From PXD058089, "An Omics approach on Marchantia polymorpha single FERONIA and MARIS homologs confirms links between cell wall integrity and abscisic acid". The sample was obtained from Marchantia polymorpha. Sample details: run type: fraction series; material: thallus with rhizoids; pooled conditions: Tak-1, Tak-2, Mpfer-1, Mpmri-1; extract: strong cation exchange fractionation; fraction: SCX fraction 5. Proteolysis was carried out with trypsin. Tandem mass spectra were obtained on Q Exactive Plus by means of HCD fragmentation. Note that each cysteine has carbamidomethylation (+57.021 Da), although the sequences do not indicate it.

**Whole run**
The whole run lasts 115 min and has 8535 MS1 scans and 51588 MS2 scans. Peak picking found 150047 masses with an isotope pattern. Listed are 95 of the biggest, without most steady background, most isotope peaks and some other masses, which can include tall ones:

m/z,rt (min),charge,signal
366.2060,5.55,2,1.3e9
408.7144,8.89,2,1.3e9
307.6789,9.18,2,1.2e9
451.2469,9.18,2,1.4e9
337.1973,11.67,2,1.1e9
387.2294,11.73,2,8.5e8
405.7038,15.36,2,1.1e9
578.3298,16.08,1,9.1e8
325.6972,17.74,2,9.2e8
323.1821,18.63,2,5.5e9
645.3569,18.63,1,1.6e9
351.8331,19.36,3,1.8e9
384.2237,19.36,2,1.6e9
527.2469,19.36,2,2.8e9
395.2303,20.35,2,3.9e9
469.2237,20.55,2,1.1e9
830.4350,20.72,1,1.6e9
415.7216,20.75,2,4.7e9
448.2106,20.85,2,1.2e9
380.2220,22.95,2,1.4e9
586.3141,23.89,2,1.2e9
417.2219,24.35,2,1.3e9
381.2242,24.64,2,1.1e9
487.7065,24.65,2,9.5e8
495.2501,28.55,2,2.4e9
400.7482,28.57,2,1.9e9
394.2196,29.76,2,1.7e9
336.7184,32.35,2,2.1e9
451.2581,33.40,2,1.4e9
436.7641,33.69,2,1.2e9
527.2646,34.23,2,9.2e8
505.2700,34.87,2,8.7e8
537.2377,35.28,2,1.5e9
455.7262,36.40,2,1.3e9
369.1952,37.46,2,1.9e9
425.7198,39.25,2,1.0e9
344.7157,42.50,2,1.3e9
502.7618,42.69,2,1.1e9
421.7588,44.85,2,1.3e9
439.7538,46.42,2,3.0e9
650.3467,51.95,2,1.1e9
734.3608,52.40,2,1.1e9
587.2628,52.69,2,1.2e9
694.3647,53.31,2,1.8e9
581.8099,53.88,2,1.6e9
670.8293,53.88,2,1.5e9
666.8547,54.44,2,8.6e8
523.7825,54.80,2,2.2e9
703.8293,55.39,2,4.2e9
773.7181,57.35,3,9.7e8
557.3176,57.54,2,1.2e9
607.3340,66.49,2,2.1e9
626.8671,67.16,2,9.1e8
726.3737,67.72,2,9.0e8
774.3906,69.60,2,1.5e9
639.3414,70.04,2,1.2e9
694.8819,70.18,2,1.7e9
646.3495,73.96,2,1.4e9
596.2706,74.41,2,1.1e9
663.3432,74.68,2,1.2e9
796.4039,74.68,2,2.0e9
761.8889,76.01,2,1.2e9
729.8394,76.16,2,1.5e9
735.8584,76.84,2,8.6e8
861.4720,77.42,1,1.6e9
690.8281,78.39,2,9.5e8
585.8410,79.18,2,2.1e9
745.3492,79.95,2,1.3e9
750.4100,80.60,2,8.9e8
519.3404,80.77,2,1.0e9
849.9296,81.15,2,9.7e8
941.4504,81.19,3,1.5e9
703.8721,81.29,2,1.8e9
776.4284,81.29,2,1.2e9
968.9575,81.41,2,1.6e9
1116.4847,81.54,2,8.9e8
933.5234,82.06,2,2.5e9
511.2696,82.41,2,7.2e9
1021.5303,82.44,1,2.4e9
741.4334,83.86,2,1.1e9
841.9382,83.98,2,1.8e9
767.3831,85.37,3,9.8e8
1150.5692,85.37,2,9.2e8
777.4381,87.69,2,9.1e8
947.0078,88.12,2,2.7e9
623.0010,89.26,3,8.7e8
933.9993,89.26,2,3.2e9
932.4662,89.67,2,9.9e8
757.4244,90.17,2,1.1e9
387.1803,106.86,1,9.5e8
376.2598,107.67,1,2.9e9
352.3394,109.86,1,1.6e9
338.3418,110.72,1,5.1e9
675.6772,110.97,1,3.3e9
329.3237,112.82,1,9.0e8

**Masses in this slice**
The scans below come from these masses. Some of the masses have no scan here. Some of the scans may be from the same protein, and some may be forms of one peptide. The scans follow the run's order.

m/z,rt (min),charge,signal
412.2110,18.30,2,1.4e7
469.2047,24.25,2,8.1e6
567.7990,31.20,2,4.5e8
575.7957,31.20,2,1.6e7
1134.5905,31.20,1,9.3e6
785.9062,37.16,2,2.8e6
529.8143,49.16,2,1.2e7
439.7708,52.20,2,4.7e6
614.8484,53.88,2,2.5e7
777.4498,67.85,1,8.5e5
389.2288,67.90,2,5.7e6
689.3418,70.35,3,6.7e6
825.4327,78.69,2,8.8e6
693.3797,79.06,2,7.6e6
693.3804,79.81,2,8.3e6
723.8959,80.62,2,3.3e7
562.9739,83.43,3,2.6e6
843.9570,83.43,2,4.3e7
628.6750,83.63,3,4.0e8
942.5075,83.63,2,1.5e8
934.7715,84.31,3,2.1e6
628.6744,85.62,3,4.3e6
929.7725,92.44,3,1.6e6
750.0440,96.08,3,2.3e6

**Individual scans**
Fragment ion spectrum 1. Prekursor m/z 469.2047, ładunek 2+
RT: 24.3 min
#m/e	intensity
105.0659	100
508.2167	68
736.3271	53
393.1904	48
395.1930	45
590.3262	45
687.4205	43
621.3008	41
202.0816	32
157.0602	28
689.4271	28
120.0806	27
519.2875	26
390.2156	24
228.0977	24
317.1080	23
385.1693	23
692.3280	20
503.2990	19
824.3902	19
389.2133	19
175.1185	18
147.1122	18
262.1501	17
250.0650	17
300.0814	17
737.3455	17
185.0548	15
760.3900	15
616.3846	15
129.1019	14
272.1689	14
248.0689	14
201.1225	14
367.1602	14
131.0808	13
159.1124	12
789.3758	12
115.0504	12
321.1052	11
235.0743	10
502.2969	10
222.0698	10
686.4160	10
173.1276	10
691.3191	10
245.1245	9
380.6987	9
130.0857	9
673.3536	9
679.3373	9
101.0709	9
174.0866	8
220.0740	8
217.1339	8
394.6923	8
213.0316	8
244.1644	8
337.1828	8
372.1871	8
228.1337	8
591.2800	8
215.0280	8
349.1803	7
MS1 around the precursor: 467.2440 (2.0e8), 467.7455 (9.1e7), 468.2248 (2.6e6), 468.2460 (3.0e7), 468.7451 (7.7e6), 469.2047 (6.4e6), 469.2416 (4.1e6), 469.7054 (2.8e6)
Potential peptides:
* SNDLDMSR, 99%
Peaks accounted for: 508.22 = y(4) | 736.33 = y(6) | 393.19 = y(3) | 621.30 = y(5) | 202.08 = b(2) | 317.11 = b(3) | 175.12 = y(1) | 262.15 = y(2) | 300.08 = b(3)-NH3 | 185.05 = b(2)-NH3 | 245.12 = y(2)-NH3 | 174.09 = a(2)
Another precursor seems to contribute: ISM[Oxidation]AGLSSR [z=2] - 201.12 = b(2) | 349.18 = y(3) | 519.29 = y(5) | 590.33 = y(6) | 824.39 = y(8)

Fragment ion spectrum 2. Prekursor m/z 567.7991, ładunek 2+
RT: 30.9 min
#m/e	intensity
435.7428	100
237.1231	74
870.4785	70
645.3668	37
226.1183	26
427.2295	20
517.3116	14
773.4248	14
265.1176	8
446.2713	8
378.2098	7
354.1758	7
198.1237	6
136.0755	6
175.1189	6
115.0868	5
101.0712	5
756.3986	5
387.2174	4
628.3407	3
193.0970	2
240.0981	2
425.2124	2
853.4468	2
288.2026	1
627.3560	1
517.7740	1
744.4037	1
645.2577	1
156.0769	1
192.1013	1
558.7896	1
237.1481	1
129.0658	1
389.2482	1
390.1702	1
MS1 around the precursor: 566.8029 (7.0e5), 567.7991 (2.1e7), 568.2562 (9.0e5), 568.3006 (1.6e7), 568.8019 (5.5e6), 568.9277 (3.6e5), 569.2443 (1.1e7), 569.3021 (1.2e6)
Potential peptides:
* TYPQQAGTIR, 99%
Peaks accounted for: 435.74 = y(8)^2+ | 237.12 = a(2) | 870.48 = y(8) | 645.37 = y(6) | 226.12 = int(PQ) | 427.23 = y(8)-NH3^2+ | 517.31 = y(5) | 773.42 = y(7) | 265.12 = b(2) | 446.27 = y(4) | 378.21 = y(7)-H2O^2+ | 354.18 = int(PQQ) | 198.12 = int(PQ-CO) | 136.08 = imm Y | 175.12 = y(1) | 101.07 = imm Q | 756.40 = y(7)-NH3 | 387.22 = y(7)^2+ | 628.34 = y(6)-NH3 | 425.21 = int(PQQA) | 853.45 = y(8)-NH3 | 288.20 = y(2) | 627.36 = y(6)-H2O | 558.79 = p-H2O^2+ | 129.07 = int(AG) | 389.25 = y(3)

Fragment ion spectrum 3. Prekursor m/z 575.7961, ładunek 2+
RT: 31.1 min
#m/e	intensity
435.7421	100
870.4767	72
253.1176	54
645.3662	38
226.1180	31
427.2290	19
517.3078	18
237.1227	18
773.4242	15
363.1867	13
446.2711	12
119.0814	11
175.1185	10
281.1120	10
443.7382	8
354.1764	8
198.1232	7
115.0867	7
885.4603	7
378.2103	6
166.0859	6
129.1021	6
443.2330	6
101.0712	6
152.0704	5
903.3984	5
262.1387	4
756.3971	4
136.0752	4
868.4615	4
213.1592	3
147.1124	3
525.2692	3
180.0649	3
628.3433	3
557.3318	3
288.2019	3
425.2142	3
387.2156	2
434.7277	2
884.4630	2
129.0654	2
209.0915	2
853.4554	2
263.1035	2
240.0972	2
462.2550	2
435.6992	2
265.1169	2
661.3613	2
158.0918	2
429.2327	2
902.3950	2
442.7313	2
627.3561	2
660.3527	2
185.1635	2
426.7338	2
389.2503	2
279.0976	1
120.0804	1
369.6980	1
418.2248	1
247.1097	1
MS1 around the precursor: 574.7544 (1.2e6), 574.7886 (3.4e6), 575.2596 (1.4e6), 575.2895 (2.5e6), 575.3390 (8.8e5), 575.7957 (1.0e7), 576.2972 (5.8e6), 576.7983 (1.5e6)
Potential peptides: no confident match

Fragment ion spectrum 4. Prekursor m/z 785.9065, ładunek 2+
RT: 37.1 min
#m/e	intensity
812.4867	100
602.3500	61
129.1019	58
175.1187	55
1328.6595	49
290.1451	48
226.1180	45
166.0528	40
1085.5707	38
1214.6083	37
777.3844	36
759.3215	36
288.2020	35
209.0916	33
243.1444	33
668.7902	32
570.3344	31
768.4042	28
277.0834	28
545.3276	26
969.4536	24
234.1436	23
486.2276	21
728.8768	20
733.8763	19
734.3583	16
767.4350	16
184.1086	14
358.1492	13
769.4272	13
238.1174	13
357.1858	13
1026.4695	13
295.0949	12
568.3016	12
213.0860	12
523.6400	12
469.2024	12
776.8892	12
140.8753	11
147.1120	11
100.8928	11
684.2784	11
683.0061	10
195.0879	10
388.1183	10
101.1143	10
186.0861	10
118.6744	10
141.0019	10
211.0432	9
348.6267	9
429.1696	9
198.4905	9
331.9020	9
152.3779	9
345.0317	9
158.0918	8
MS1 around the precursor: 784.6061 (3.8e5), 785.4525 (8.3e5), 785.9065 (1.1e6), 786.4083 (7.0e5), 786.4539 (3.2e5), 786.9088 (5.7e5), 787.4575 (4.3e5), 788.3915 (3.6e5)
Potential peptides:
* NKNEGTDPIGPTLSK, 99%
Peaks accounted for: 812.49 = y(8) | 602.35 = y(6) | 129.10 = y(1)-H2O | 1328.66 = y(13) | 226.12 = b(2)-NH3 | 1085.57 = y(11) | 1214.61 = y(12) | 777.38 = p-NH3^2+ | 759.32 = b(7) | 243.14 = b(2) | 545.33 = y(5) | 969.45 = b(9) | 234.14 = y(2) | 486.23 = b(4) | 728.88 = y(14)^2+ | 357.19 = b(3) | 1026.47 = b(10) | 213.09 = int(DP) | 469.20 = b(4)-NH3 | 776.89 = p-H2O^2+ | 147.11 = y(1)

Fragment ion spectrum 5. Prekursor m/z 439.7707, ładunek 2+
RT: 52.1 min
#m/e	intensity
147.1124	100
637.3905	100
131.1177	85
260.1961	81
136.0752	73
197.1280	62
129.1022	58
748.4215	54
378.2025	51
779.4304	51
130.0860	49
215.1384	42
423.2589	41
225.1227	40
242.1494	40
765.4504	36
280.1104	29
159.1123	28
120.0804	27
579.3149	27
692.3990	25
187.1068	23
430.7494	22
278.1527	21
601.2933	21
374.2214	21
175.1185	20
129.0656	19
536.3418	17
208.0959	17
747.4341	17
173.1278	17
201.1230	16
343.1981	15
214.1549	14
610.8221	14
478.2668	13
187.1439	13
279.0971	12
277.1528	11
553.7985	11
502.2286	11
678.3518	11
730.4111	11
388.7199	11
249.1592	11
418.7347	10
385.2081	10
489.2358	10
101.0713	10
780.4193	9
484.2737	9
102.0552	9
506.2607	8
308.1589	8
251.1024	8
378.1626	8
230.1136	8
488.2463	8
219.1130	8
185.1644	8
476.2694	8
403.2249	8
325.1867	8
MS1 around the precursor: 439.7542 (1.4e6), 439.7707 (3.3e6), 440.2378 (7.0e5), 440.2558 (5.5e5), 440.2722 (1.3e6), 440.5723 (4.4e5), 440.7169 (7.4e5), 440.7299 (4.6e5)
Potential peptides:
* LQTLYIK, 99%
Peaks accounted for: 147.11 = y(1) | 637.39 = y(5) | 260.20 = y(2) | 136.08 = imm Y | 197.13 = int(TL-H2O) | 129.10 = y(1)-H2O | 748.42 = y(6)-NH3 | 378.20 = int(TLY) | 130.09 = y(1)-NH3 | 215.14 = int(TL) | 423.26 = y(3) | 225.12 = b(2)-NH3 | 242.15 = b(2) | 765.45 = y(6) | 374.22 = y(6)-H2O^2+ | 536.34 = y(4) | 747.43 = y(6)-H2O | 343.20 = b(3) | 214.15 = a(2) | 187.14 = int(TL-CO) | 277.15 = int(LY) | 249.16 = int(LY-CO) | 101.07 = imm Q | 506.26 = int(QTLY) | 230.11 = int(QT) | 325.19 = b(3)-H2O

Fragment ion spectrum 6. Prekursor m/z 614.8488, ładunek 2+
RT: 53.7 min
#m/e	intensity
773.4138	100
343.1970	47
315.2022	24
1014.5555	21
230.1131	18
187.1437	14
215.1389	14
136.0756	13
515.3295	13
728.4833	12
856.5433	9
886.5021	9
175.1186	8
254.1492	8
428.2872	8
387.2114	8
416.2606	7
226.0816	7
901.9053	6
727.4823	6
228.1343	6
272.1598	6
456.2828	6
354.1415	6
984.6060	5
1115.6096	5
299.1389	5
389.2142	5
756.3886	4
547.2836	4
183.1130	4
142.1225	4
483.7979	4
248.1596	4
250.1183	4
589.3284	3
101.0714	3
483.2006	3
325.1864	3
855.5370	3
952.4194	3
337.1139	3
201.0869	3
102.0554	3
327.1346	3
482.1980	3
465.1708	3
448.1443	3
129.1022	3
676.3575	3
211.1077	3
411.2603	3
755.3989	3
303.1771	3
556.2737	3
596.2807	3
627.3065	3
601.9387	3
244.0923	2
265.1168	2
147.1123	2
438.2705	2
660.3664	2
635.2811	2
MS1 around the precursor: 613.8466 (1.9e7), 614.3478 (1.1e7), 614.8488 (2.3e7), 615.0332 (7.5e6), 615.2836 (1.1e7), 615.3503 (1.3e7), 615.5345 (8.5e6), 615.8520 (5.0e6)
Potential peptides:
* ITGAIPSSLGNAK, 99%
Peaks accounted for: 773.41 = y(8) | 343.20 = b(4) | 315.20 = a(4) | 1014.56 = y(11) | 230.11 = int(TGA) | 187.14 = a(2) | 215.14 = b(2) | 886.50 = y(9) | 254.15 = b(3)-H2O | 428.29 = a(5) | 387.21 = y(8)^2+ | 272.16 = b(3) | 456.28 = b(5) | 1115.61 = y(12) | 389.21 = y(4) | 756.39 = y(8)-NH3 | 589.33 = y(6) | 325.19 = b(4)-H2O | 129.10 = y(1)-H2O | 676.36 = y(7) | 755.40 = y(8)-H2O | 556.27 = int(PSSLGN) | 147.11 = y(1) | 438.27 = b(5)-H2O

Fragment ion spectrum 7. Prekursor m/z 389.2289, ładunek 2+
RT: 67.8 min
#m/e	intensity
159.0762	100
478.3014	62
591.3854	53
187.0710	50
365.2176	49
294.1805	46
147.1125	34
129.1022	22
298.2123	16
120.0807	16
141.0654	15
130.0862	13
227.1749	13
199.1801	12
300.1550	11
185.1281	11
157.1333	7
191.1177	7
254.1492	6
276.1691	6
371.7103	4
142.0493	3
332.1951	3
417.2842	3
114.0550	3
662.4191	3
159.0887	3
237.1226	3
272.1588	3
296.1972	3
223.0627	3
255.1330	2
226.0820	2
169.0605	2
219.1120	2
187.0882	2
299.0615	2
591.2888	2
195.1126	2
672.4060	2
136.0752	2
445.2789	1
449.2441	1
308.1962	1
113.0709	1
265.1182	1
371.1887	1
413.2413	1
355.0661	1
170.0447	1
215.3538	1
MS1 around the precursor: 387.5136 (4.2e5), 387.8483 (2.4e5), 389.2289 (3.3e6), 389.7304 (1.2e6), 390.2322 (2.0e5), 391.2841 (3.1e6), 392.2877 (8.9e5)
Potential peptides:
* DALLAFK, 99%
Peaks accounted for: 159.08 = a(2) | 478.30 = y(4) | 591.39 = y(5) | 187.07 = b(2) | 365.22 = y(3) | 294.18 = y(2) | 147.11 = y(1) | 129.10 = y(1)-H2O | 298.21 = int(ALL) | 120.08 = imm F | 130.09 = y(1)-NH3 | 227.17 = int(LL) | 199.18 = int(LL-CO) | 300.16 = b(3) | 185.13 = int(AL) | 157.13 = int(AL-CO) | 191.12 = int(AF-CO) | 276.17 = y(2)-H2O | 332.20 = int(LAF) | 662.42 = y(6) | 272.16 = a(3) | 296.20 = y(5)^2+ | 169.06 = b(2)-H2O | 219.11 = int(AF) | 445.28 = int(LLAF) | 413.24 = b(4)

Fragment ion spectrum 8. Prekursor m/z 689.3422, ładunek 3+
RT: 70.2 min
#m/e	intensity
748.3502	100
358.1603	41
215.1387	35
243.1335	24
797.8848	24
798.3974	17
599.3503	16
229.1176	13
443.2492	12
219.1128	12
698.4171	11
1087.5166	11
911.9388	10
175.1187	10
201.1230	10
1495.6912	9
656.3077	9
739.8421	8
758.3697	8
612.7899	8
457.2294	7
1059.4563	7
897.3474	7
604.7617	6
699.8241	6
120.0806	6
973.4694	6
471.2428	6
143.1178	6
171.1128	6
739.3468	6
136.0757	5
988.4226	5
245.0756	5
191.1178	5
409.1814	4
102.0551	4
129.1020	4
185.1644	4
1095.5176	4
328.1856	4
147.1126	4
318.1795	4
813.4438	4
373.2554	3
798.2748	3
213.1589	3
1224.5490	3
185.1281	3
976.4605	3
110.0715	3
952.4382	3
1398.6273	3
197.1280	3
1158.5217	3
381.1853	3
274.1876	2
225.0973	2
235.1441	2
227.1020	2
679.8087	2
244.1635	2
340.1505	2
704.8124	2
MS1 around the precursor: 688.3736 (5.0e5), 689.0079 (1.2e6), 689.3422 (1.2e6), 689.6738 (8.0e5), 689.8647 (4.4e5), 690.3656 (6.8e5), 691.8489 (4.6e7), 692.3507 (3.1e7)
Potential peptides:
* LEDIVPSSHNCDVPEVVR selected as M+1, 99%
Peaks accounted for: 748.35 = y(13)^2+ | 358.16 = b(3) | 215.14 = a(2) | 243.13 = b(2) | 797.88 = y(14)^2+ | 599.35 = y(5) | 229.12 = int(DI) | 443.25 = a(4) | 698.42 = y(6) | 1087.52 = y(9) | 911.94 = y(16)^2+ | 175.12 = y(1) | 201.12 = int(DI-CO) | 1495.69 = y(13) | 656.31 = y(11)^2+ | 739.84 = y(13)-NH3^2+ | 612.79 = y(10)^2+ | 457.23 = int(EDIV) | 699.82 = y(12)^2+ | 973.47 = y(8) | 471.24 = b(4) | 739.35 = y(13)-H2O^2+ | 245.08 = int(ED) | 409.18 = int(PSSH) | 102.06 = imm E | 185.16 = int(IV-CO) | 328.19 = int(DIV) | 813.44 = y(7) | 373.26 = y(3) | 213.16 = int(IV) | 976.46 = y(17)^2+ | 110.07 = imm H | 197.13 = int(VP) | 274.19 = y(2) | 225.10 = int(SH) | 227.10 = int(PE) | 340.15 = b(3)-H2O

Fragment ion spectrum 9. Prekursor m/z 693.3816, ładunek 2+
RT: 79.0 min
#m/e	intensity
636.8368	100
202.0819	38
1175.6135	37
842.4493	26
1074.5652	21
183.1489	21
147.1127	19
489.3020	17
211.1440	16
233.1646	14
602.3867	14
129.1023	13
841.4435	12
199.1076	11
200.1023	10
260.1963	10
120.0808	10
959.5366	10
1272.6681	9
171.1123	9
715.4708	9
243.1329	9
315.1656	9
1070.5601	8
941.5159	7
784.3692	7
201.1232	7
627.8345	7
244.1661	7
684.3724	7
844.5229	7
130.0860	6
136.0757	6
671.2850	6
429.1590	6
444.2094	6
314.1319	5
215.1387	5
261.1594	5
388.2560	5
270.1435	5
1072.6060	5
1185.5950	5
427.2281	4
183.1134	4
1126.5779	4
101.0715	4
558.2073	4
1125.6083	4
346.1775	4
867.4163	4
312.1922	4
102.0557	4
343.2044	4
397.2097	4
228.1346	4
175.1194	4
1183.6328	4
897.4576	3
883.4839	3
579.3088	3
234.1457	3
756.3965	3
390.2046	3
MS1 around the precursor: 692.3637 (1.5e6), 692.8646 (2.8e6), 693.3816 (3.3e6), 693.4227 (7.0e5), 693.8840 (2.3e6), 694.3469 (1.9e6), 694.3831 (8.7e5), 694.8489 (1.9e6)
Potential peptides:
* LPTDDQ[Deamidated]LLTQIK, 99%
Peaks accounted for: 636.84 = y(11)^2+ | 1175.61 = y(10) | 1074.57 = y(9) | 183.15 = a(2) | 147.11 = y(1) | 489.30 = y(4) | 211.14 = b(2) | 602.39 = y(5) | 129.10 = y(1)-H2O | 199.11 = int(PT) | 260.20 = y(2) | 959.54 = y(8) | 1272.67 = y(11) | 171.11 = int(PT-CO) | 715.47 = y(6) | 243.13 = int(Q[Deamidated]L) | 784.37 = b(7) | 627.83 = y(11)-H2O^2+ | 684.37 = p-H2O^2+ | 130.09 = y(1)-NH3 | 671.29 = b(6) | 429.16 = int(PTDD) | 314.13 = int(PTD) | 215.14 = int(LT) | 388.26 = y(3) | 101.07 = imm Q | 558.21 = int(PTDDQ[Deamidated]) | 312.19 = b(3) | 897.46 = b(8) | 579.31 = y(10)-H2O^2+

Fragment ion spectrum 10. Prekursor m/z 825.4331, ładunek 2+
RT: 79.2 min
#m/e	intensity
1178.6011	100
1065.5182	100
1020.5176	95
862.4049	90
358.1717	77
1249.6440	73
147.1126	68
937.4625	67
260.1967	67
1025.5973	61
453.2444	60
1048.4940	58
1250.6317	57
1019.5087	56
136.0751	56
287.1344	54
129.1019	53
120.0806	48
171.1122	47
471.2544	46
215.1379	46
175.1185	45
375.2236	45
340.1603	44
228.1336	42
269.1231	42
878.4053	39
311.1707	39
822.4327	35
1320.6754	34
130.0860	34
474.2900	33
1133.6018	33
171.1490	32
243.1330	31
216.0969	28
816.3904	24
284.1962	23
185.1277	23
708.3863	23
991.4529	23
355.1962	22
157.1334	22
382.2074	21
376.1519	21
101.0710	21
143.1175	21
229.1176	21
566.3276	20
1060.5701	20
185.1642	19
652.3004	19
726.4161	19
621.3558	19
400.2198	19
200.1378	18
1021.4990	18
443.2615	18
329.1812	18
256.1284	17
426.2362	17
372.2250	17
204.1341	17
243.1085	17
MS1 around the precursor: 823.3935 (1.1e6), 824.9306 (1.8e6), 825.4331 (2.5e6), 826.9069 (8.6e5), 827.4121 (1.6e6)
Potential peptides:
* IGGTAALQDNSFVDLK selected as M+1, 99%
Peaks accounted for: 1178.60 = y(10) | 1065.52 = y(9) | 1249.64 = y(11) | 147.11 = y(1) | 937.46 = y(8) | 260.20 = y(2) | 453.24 = b(6)-H2O | 1048.49 = y(9)-NH3 | 287.13 = int(GGTA) | 129.10 = y(1)-H2O | 120.08 = imm F | 171.11 = b(2) | 471.25 = b(6) | 375.22 = y(3) | 228.13 = b(3) | 311.17 = b(4)-H2O | 822.43 = y(7) | 1320.68 = y(12) | 130.09 = y(1)-NH3 | 474.29 = y(4) | 216.10 = int(GGT) | 185.13 = int(AL) | 708.39 = y(6) | 157.13 = int(AL-CO) | 382.21 = b(5)-H2O | 101.07 = imm Q | 143.12 = a(2) | 229.12 = int(DL) | 566.33 = b(7)-H2O | 621.36 = y(5) | 400.22 = b(5) | 200.14 = a(3) | 443.26 = a(6) | 329.18 = b(4) | 372.23 = a(5)

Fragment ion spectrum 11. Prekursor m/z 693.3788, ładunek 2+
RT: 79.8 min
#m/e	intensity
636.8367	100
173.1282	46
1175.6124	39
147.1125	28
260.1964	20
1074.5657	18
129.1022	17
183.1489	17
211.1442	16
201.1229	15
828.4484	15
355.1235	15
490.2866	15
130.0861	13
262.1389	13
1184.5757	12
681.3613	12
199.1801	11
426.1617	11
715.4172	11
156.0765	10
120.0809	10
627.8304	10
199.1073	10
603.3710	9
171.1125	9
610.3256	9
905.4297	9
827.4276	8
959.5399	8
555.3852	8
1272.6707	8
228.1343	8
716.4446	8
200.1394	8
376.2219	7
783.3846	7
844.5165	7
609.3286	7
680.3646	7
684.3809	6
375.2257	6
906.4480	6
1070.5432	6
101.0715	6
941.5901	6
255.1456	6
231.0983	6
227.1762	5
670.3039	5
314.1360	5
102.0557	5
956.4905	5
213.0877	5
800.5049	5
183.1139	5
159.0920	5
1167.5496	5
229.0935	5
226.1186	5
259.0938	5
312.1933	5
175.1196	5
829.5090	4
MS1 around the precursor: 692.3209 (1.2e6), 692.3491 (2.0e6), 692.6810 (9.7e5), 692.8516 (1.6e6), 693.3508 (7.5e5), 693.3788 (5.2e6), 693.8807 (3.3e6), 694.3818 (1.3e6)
Same precursor as scan 9. A modification may sit on another residue here, which would move the fragments between the two sites. The peaks in common include scan 9's b(3), y(1), y(2), y(8), y(9), y(10), y(11) and y(11)^2+.
Potential peptides:
* LPTDDQLLTQ[Deamidated]IK, 98%
Peaks accounted for: 636.84 = y(11)^2+ | 1175.61 = y(10) | 147.11 = y(1) | 260.20 = y(2) | 1074.57 = y(9) | 129.10 = y(1)-H2O | 183.15 = a(2) | 211.14 = b(2) | 490.29 = y(4) | 130.09 = y(1)-NH3 | 199.18 = int(LL-CO) | 627.83 = y(11)-H2O^2+ | 199.11 = int(PT) | 603.37 = y(5) | 171.11 = int(PT-CO) | 959.54 = y(8) | 1272.67 = y(11) | 783.38 = b(7) | 844.52 = y(7) | 101.07 = imm Q | 231.10 = int(TQ[Deamidated]) | 227.18 = int(LL) | 670.30 = b(6) | 314.14 = int(PTD) | 213.09 = int(TQ[Deamidated]-H2O) | 312.19 = b(3)

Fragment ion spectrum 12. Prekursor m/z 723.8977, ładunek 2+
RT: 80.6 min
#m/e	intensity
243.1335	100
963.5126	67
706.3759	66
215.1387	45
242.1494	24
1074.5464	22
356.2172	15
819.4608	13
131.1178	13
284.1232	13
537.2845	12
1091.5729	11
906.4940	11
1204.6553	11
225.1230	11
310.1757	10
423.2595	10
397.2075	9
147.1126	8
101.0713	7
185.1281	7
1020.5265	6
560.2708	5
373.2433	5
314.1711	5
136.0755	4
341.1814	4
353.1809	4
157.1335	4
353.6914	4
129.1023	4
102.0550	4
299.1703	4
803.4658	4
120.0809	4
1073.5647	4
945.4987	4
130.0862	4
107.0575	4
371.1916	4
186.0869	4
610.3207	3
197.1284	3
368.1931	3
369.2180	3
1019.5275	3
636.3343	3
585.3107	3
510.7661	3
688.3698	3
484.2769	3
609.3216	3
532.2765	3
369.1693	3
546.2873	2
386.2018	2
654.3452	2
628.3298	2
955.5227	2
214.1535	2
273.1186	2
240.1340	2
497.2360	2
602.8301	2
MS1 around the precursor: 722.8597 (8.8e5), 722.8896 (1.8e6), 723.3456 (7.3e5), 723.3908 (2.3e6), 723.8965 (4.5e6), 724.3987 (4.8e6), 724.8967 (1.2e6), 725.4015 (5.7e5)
Potential peptides:
* LELQGSLPADLYK, 99%
Peaks accounted for: 243.13 = b(2) | 963.51 = y(9) | 706.38 = y(6) | 215.14 = a(2) | 242.15 = int(LQ) | 1074.55 = y(10)-NH3 | 356.22 = b(3) | 819.46 = y(7) | 284.12 = int(PAD) | 537.28 = y(10)-H2O^2+ | 1091.57 = y(10) | 906.49 = y(8) | 1204.66 = y(11) | 225.12 = b(2)-H2O | 310.18 = y(2) | 423.26 = y(3) | 397.21 = int(LPAD) | 147.11 = y(1) | 101.07 = imm Q | 560.27 = int(PADLY) | 136.08 = imm Y | 353.18 = int(ELQ-H2O) | 353.69 = y(6)^2+ | 129.10 = y(1)-H2O | 102.06 = imm E | 299.17 = int(LQG) | 1073.56 = y(10)-H2O | 945.50 = y(9)-H2O | 130.09 = y(1)-NH3 | 371.19 = int(ELQ) | 186.09 = int(QG) | 610.32 = b(6)-H2O | 688.37 = y(6)-H2O | 484.28 = b(4) | 609.32 = y(5) | 546.29 = y(10)^2+ | 386.20 = int(LQGS) | 628.33 = b(6) | 214.15 = int(LQ-CO) | 273.12 = int(QGS) | 602.83 = y(11)^2+

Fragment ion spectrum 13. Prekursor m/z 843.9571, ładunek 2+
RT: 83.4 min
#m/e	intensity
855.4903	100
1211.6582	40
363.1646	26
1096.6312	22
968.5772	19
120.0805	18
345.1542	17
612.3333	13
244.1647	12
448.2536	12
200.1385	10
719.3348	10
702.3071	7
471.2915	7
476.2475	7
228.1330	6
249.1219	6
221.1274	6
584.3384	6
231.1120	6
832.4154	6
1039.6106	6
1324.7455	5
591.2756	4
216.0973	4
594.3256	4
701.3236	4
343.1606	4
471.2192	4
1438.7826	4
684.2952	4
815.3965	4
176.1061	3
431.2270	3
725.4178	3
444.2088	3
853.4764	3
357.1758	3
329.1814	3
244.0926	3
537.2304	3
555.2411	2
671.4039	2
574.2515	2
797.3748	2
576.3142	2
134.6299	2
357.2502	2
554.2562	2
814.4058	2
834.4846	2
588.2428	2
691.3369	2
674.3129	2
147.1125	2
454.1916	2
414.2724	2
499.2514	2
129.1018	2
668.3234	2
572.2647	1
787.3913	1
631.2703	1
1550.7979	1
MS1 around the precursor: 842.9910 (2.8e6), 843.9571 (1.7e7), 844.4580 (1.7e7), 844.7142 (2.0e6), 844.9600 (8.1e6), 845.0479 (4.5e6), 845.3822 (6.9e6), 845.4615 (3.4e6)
Potential peptides:
* FTNIDGAIPSSLGGLPK, 99%
Peaks accounted for: 855.49 = y(9) | 1211.66 = y(13) | 363.16 = b(3) | 1096.63 = y(12) | 968.58 = y(10) | 120.08 = imm F | 345.15 = b(3)-H2O | 244.16 = y(2) | 448.25 = a(4) | 200.14 = int(NI-CO) | 719.33 = b(7) | 702.31 = b(7)-NH3 | 471.29 = y(5) | 476.25 = b(4) | 228.13 = int(NI) | 249.12 = b(2) | 221.13 = a(2) | 231.11 = b(2)-H2O | 832.42 = b(8) | 1039.61 = y(11) | 1324.75 = y(14) | 591.28 = b(5) | 216.10 = int(TN) | 701.32 = b(7)-H2O | 343.16 = int(NID) | 1438.78 = y(15) | 815.40 = b(8)-NH3 | 444.21 = int(TNID) | 357.18 = int(IDGA) | 329.18 = int(TNI) | 244.09 = int(DGA) | 671.40 = y(7) | 574.25 = b(5)-NH3 | 357.25 = y(3) | 814.41 = b(8)-H2O | 691.34 = a(7) | 147.11 = y(1) | 414.27 = y(4) | 499.25 = int(PSSLGG) | 129.10 = y(1)-H2O | 631.27 = b(6)-NH3

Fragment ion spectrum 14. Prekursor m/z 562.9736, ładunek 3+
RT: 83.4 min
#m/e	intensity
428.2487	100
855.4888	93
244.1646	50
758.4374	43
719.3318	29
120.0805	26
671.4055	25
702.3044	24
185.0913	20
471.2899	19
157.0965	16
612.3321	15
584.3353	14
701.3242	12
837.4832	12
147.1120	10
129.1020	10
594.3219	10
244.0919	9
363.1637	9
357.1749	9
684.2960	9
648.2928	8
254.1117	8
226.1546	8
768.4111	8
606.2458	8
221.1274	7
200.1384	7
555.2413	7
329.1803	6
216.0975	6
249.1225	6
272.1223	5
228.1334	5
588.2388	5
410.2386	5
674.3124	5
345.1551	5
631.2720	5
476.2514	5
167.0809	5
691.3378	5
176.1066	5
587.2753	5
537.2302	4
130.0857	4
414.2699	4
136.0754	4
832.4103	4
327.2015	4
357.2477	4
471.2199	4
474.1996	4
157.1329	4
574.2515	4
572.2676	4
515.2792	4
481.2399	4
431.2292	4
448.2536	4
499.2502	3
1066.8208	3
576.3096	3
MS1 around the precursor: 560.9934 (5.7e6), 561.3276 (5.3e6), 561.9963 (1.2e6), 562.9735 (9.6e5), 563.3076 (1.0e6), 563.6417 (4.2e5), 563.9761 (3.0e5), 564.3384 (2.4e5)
The same neutral mass as scan 13, at another charge and at about the same time. Shared peaks include scan 13's b(8), y(1), y(2), y(3), y(4), y(5), y(7) and y(9).
Potential peptides:
* FTNIDGAIPSSLGGLPK, 99%
Peaks accounted for: 428.25 = y(9)^2+ | 855.49 = y(9) | 244.16 = y(2) | 758.44 = y(8) | 719.33 = b(7) | 120.08 = imm F | 671.41 = y(7) | 702.30 = b(7)-NH3 | 185.09 = int(PS) | 471.29 = y(5) | 157.10 = int(PS-CO) | 701.32 = b(7)-H2O | 837.48 = y(9)-H2O | 147.11 = y(1) | 129.10 = y(1)-H2O | 244.09 = int(DGA) | 363.16 = b(3) | 357.17 = int(IDGA) | 648.29 = b(6) | 254.11 = int(PSS-H2O) | 226.15 = y(2)-H2O | 221.13 = a(2) | 200.14 = int(NI-CO) | 329.18 = int(TNI) | 216.10 = int(TN) | 249.12 = b(2) | 272.12 = int(PSS) | 228.13 = int(NI) | 345.16 = b(3)-H2O | 631.27 = b(6)-NH3 | 476.25 = b(4) | 167.08 = int(PS-H2O) | 691.34 = a(7) | 130.09 = y(1)-NH3 | 414.27 = y(4) | 832.41 = b(8) | 327.20 = y(7)-H2O^2+ | 357.25 = y(3) | 574.25 = b(5)-NH3 | 448.25 = a(4) | 499.25 = int(PSSLGG)

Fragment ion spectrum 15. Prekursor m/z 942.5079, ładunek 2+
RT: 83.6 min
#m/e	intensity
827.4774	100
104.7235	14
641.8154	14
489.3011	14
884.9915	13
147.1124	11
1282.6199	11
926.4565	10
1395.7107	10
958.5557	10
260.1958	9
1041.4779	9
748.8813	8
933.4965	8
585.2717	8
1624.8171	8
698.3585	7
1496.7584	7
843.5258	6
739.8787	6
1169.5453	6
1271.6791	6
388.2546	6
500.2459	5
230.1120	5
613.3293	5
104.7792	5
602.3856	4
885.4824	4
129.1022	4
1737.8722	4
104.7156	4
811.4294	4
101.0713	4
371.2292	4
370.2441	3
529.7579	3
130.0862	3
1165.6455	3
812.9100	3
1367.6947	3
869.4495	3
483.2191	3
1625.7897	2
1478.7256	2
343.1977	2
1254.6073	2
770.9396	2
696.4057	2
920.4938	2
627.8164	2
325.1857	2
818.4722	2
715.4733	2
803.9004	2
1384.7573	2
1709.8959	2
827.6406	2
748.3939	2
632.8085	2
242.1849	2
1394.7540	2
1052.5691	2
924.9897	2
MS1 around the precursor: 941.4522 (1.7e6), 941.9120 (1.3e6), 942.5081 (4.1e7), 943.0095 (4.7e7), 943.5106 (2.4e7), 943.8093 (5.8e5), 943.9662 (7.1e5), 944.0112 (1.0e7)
Against scan 9, this peptide measures about 498.25 Da heavier. Recurring here: that scan's y(1), y(2), y(3), y(4), y(5) and y(6). Shifted by that mass: scan 9's b(6) to 1169.55 (b(10) here), b(7) to 1282.62 (b(11) here), b(8) to 1395.71 (b(12) here).
Potential peptides:
* DDLRLPTDDQLLTQIK, 99%
Peaks accounted for: 827.48 = y(14)^2+ | 641.82 = b(11)^2+ | 489.30 = y(4) | 884.99 = y(15)^2+ | 147.11 = y(1) | 1282.62 = b(11) | 926.46 = b(8) | 1395.71 = b(12) | 958.56 = y(8) | 260.20 = y(2) | 1041.48 = b(9) | 748.88 = b(13)^2+ | 933.50 = p-H2O^2+ | 585.27 = b(10)^2+ | 1624.82 = b(14) | 698.36 = b(12)^2+ | 1496.76 = b(13) | 843.53 = y(7) | 739.88 = b(13)-H2O^2+ | 1169.55 = b(10) | 1271.68 = y(11) | 388.25 = y(3) | 500.25 = b(4) | 230.11 = int(TQ) | 613.33 = b(5) | 602.39 = y(5) | 129.10 = y(1)-H2O | 811.43 = b(7) | 101.07 = imm Q | 371.23 = y(3)-NH3 | 370.24 = y(3)-H2O | 130.09 = y(1)-NH3 | 812.91 = b(14)^2+ | 869.45 = b(15)^2+ | 483.22 = b(4)-NH3 | 343.20 = int(LTQ) | 770.94 = y(13)^2+ | 325.19 = int(LTQ-H2O) | 818.47 = y(14)-H2O^2+ | 715.47 = y(6) | 803.90 = b(14)-H2O^2+ | 1384.76 = y(12) | 632.81 = b(11)-H2O^2+ | 242.18 = y(2)-H2O

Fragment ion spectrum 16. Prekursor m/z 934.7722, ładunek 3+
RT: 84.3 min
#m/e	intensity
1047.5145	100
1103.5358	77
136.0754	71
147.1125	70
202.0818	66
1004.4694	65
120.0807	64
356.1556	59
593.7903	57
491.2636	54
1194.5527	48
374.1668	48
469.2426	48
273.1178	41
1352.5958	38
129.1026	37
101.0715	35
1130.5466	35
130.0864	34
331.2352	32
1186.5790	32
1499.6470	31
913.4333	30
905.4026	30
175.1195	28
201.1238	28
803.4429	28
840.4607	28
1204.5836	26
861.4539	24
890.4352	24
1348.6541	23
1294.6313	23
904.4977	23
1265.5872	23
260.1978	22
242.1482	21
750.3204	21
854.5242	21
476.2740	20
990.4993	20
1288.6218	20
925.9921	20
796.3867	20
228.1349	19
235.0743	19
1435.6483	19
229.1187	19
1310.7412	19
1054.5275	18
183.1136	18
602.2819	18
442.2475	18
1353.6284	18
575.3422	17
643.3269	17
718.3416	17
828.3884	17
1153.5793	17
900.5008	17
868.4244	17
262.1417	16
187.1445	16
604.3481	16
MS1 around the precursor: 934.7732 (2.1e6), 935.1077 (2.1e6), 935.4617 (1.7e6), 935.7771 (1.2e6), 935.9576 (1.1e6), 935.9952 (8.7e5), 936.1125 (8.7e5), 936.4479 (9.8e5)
Potential peptides:
* DGFGDGKDLVVTVM[Oxidation]SAM[Oxidation]GEEQICALK, 99%
Peaks accounted for: 1047.51 = y(9) | 1103.54 = b(11) | 147.11 = y(1) | 1004.47 = b(10) | 120.08 = imm F | 593.79 = b(12)-H2O^2+ | 491.26 = y(4) | 1194.55 = y(10) | 1352.60 = y(12) | 129.10 = y(1)-H2O | 101.07 = imm Q | 1130.55 = y(10)-CH4SO | 130.09 = y(1)-NH3 | 331.24 = y(3) | 1186.58 = b(12)-H2O | 1499.65 = y(13) | 913.43 = p-CH4SO^3+ | 905.40 = b(9) | 201.12 = int(VT) | 1204.58 = b(12) | 861.45 = y(7) | 1265.59 = y(11) | 260.20 = y(2) | 242.15 = int(QI) | 750.32 = y(13)^2+ | 990.50 = y(8) | 1288.62 = y(12)-CH4SO | 235.07 = int(M[Oxidation]S) | 1435.65 = y(13)-CH4SO | 229.12 = int(DL) | 183.11 = int(VT-H2O) | 643.33 = b(13)-H2O^2+ | 604.35 = y(5)

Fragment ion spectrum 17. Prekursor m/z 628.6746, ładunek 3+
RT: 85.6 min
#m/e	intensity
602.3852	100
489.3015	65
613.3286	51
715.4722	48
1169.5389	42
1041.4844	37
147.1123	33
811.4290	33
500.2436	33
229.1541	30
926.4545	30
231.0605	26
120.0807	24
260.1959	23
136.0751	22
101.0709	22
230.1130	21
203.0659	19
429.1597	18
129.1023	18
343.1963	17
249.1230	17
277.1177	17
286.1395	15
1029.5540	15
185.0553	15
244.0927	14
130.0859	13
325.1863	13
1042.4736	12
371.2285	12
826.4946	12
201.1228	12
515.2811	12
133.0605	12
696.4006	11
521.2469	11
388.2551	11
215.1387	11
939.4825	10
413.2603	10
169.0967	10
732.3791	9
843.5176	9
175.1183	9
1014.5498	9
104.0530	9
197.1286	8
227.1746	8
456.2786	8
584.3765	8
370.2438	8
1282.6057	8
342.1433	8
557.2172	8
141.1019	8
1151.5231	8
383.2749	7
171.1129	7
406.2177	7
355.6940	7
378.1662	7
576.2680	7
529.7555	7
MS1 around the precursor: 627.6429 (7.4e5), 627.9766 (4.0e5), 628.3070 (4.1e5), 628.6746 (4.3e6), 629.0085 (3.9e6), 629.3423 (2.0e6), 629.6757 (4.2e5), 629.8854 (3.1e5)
Same neutral mass as scan 15, in a different charge state, but 2 min later. Recurring here: that scan's b(9), b(10), y(1), y(2), y(3), y(4), y(5) and y(6).
Potential peptides:
* DDLRLPTDDQLLTQIK, 99%
Peaks accounted for: 602.39 = y(5) | 489.30 = y(4) | 613.33 = b(5) | 715.47 = y(6) | 1169.54 = b(10) | 1041.48 = b(9) | 147.11 = y(1) | 811.43 = b(7) | 500.24 = b(4) | 926.45 = b(8) | 231.06 = b(2) | 260.20 = y(2) | 101.07 = imm Q | 230.11 = int(TQ) | 203.07 = a(2) | 429.16 = int(PTDD) | 129.10 = y(1)-H2O | 343.20 = int(LTQ) | 244.09 = int(DQ) | 130.09 = y(1)-NH3 | 325.19 = int(LTQ-H2O) | 371.23 = y(3)-NH3 | 826.49 = y(7)-NH3 | 521.25 = b(9)^2+ | 388.26 = y(3) | 215.14 = int(LT) | 413.26 = y(7)-H2O^2+ | 197.13 = int(LT-H2O) | 227.17 = int(LL) | 456.28 = int(QLLT) | 584.38 = y(5)-H2O | 370.24 = y(3)-H2O | 557.22 = int(PTDDQ) | 1151.52 = b(10)-H2O | 383.27 = int(LRL) | 406.22 = b(7)^2+ | 355.69 = b(6)^2+ | 576.27 = b(10)-H2O^2+

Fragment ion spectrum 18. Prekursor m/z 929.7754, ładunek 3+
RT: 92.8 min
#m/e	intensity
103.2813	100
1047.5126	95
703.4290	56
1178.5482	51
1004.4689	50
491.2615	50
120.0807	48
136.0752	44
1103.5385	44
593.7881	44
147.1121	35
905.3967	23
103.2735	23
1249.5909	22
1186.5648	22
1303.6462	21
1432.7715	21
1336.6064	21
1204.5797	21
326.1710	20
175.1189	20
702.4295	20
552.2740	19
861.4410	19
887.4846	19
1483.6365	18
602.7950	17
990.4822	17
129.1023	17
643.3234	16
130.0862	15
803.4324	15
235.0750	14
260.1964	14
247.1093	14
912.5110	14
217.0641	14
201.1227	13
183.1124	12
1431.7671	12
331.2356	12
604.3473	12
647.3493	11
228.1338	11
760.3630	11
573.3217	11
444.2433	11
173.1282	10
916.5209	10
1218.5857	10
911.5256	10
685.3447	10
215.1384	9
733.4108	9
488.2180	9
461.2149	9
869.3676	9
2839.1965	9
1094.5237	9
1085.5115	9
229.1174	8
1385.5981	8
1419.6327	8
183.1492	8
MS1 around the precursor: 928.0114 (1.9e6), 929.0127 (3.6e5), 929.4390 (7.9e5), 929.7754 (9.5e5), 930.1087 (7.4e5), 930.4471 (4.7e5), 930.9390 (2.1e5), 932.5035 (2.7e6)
Potential peptides:
* DGFGDGKDLVVTVM[Oxidation]SAMGEEQICALK selected as M+1, 99%
Peaks accounted for: 1047.51 = y(9) | 1178.55 = y(10) | 1004.47 = b(10) | 491.26 = y(4) | 120.08 = imm F | 1103.54 = b(11) | 593.79 = b(12)-H2O^2+ | 147.11 = y(1) | 905.40 = b(9) | 1249.59 = y(11) | 1186.56 = b(12)-H2O | 1303.65 = b(13) | 1336.61 = y(12) | 1204.58 = b(12) | 552.27 = b(11)^2+ | 861.44 = y(7) | 1483.64 = y(13) | 602.80 = b(12)^2+ | 990.48 = y(8) | 129.10 = y(1)-H2O | 643.32 = b(13)-H2O^2+ | 130.09 = y(1)-NH3 | 235.08 = int(M[Oxidation]S) | 260.20 = y(2) | 247.11 = int(VM[Oxidation]) | 217.06 = int(M[Oxidation]S-H2O) | 201.12 = int(VT) | 183.11 = int(VT-H2O) | 331.24 = y(3) | 604.35 = y(5) | 760.36 = b(15)-H2O^2+ | 173.13 = int(VT-CO) | 1085.51 = b(11)-H2O | 229.12 = int(DL)

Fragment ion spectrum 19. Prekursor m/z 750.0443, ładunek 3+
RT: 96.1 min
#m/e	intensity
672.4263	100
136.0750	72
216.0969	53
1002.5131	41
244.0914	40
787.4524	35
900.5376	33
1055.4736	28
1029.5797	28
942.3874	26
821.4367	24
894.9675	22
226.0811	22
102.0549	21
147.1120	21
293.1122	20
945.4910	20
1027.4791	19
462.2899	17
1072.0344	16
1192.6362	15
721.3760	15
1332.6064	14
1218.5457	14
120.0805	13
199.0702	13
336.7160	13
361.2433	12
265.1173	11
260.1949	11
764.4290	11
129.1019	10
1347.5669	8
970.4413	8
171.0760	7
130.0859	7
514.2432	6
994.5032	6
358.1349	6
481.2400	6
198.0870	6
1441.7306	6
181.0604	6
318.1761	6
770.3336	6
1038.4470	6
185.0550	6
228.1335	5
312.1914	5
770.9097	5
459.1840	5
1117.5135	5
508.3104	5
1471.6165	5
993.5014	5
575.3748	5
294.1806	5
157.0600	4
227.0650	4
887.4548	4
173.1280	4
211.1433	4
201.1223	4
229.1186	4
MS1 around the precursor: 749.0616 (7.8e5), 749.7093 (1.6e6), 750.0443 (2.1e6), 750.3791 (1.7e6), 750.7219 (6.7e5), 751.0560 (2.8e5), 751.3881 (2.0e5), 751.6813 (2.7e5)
Potential peptides: no peptide assigned

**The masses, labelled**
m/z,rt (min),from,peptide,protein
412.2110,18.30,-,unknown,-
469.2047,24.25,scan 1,SNDLDMSR,Leucine-rich repeat-containing N-terminal plant-type domain-containing protein (A0A176WNX8)
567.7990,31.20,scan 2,TYPQQAGTIR,Translation initiation factor 5A C-terminal domain-containing protein (A0A176VUV1)
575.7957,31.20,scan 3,unknown,-
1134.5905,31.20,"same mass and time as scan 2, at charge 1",TYPQQAGTIR,Translation initiation factor 5A C-terminal domain-containing protein (A0A176VUV1)
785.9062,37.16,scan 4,NKNEGTDPIGPTLSK,Leucine-rich repeat-containing N-terminal plant-type domain-containing protein (A0A176WNX8)
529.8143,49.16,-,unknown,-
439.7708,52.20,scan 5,LQTLYIK,Leucine-rich repeat-containing N-terminal plant-type domain-containing protein (A0A176WNX8)
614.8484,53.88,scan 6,ITGAIPSSLGNAK,Leucine-rich repeat-containing N-terminal plant-type domain-containing protein (A0A176WNX8)
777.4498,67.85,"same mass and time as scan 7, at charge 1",DALLAFK,Leucine-rich repeat-containing N-terminal plant-type domain-containing protein (A0A176WNX8)
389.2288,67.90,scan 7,DALLAFK,Leucine-rich repeat-containing N-terminal plant-type domain-containing protein (A0A176WNX8)
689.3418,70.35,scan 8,LEDIVPSSHNCDVPEVVR selected as M+1,Translation initiation factor 5A C-terminal domain-containing protein (A0A176VUV1)
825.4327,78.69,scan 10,IGGTAALQDNSFVDLK selected as M+1,Leucine-rich repeat-containing N-terminal plant-type domain-containing protein (A0A176WNX8)
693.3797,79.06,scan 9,LPTDDQ[Deamidated]LLTQIK,Translation initiation factor 5A C-terminal domain-containing protein (A0A176VUV1)
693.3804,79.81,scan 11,LPTDDQLLTQ[Deamidated]IK,Translation initiation factor 5A C-terminal domain-containing protein (A0A176VUV1)
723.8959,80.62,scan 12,LELQGSLPADLYK,Leucine-rich repeat-containing N-terminal plant-type domain-containing protein (A0A176WNX8)
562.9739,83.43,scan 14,FTNIDGAIPSSLGGLPK,Leucine-rich repeat-containing N-terminal plant-type domain-containing protein (A0A176WNX8)
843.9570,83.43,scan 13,FTNIDGAIPSSLGGLPK,Leucine-rich repeat-containing N-terminal plant-type domain-containing protein (A0A176WNX8)
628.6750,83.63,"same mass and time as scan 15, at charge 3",DDLRLPTDDQLLTQIK,Translation initiation factor 5A C-terminal domain-containing protein (A0A176VUV1)
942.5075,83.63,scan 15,DDLRLPTDDQLLTQIK,Translation initiation factor 5A C-terminal domain-containing protein (A0A176VUV1)
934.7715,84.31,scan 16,DGFGDGKDLVVTVM[Oxidation]SAM[Oxidation]GEEQICALK,Translation initiation factor 5A C-terminal domain-containing protein (A0A176VUV1)
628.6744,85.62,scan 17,DDLRLPTDDQLLTQIK,Translation initiation factor 5A C-terminal domain-containing protein (A0A176VUV1)
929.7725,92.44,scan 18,DGFGDGKDLVVTVM[Oxidation]SAMGEEQICALK selected as M+1,Translation initiation factor 5A C-terminal domain-containing protein (A0A176VUV1)
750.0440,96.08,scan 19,unknown,-

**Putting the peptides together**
- Scans 1, 4, 5, 6, 7, 10, 12, 13 and 14: 8 peptides of Leucine-rich repeat-containing N-terminal plant-type domain-containing protein (AXG93_3235s1060, A0A176WNX8). These scans cover residues 35-41, 97-111, 147-159, 295-334, 338-350 and 567-574 of its 919 residues.
- Scans 2, 8, 9, 11, 15, 16, 17 and 18: 5 peptides of Translation initiation factor 5A C-terminal domain-containing protein (AXG93_2402s1310, A0A176VUV1). These scans cover residues 191-200, 243-260 and 285-326 of its 332 residues.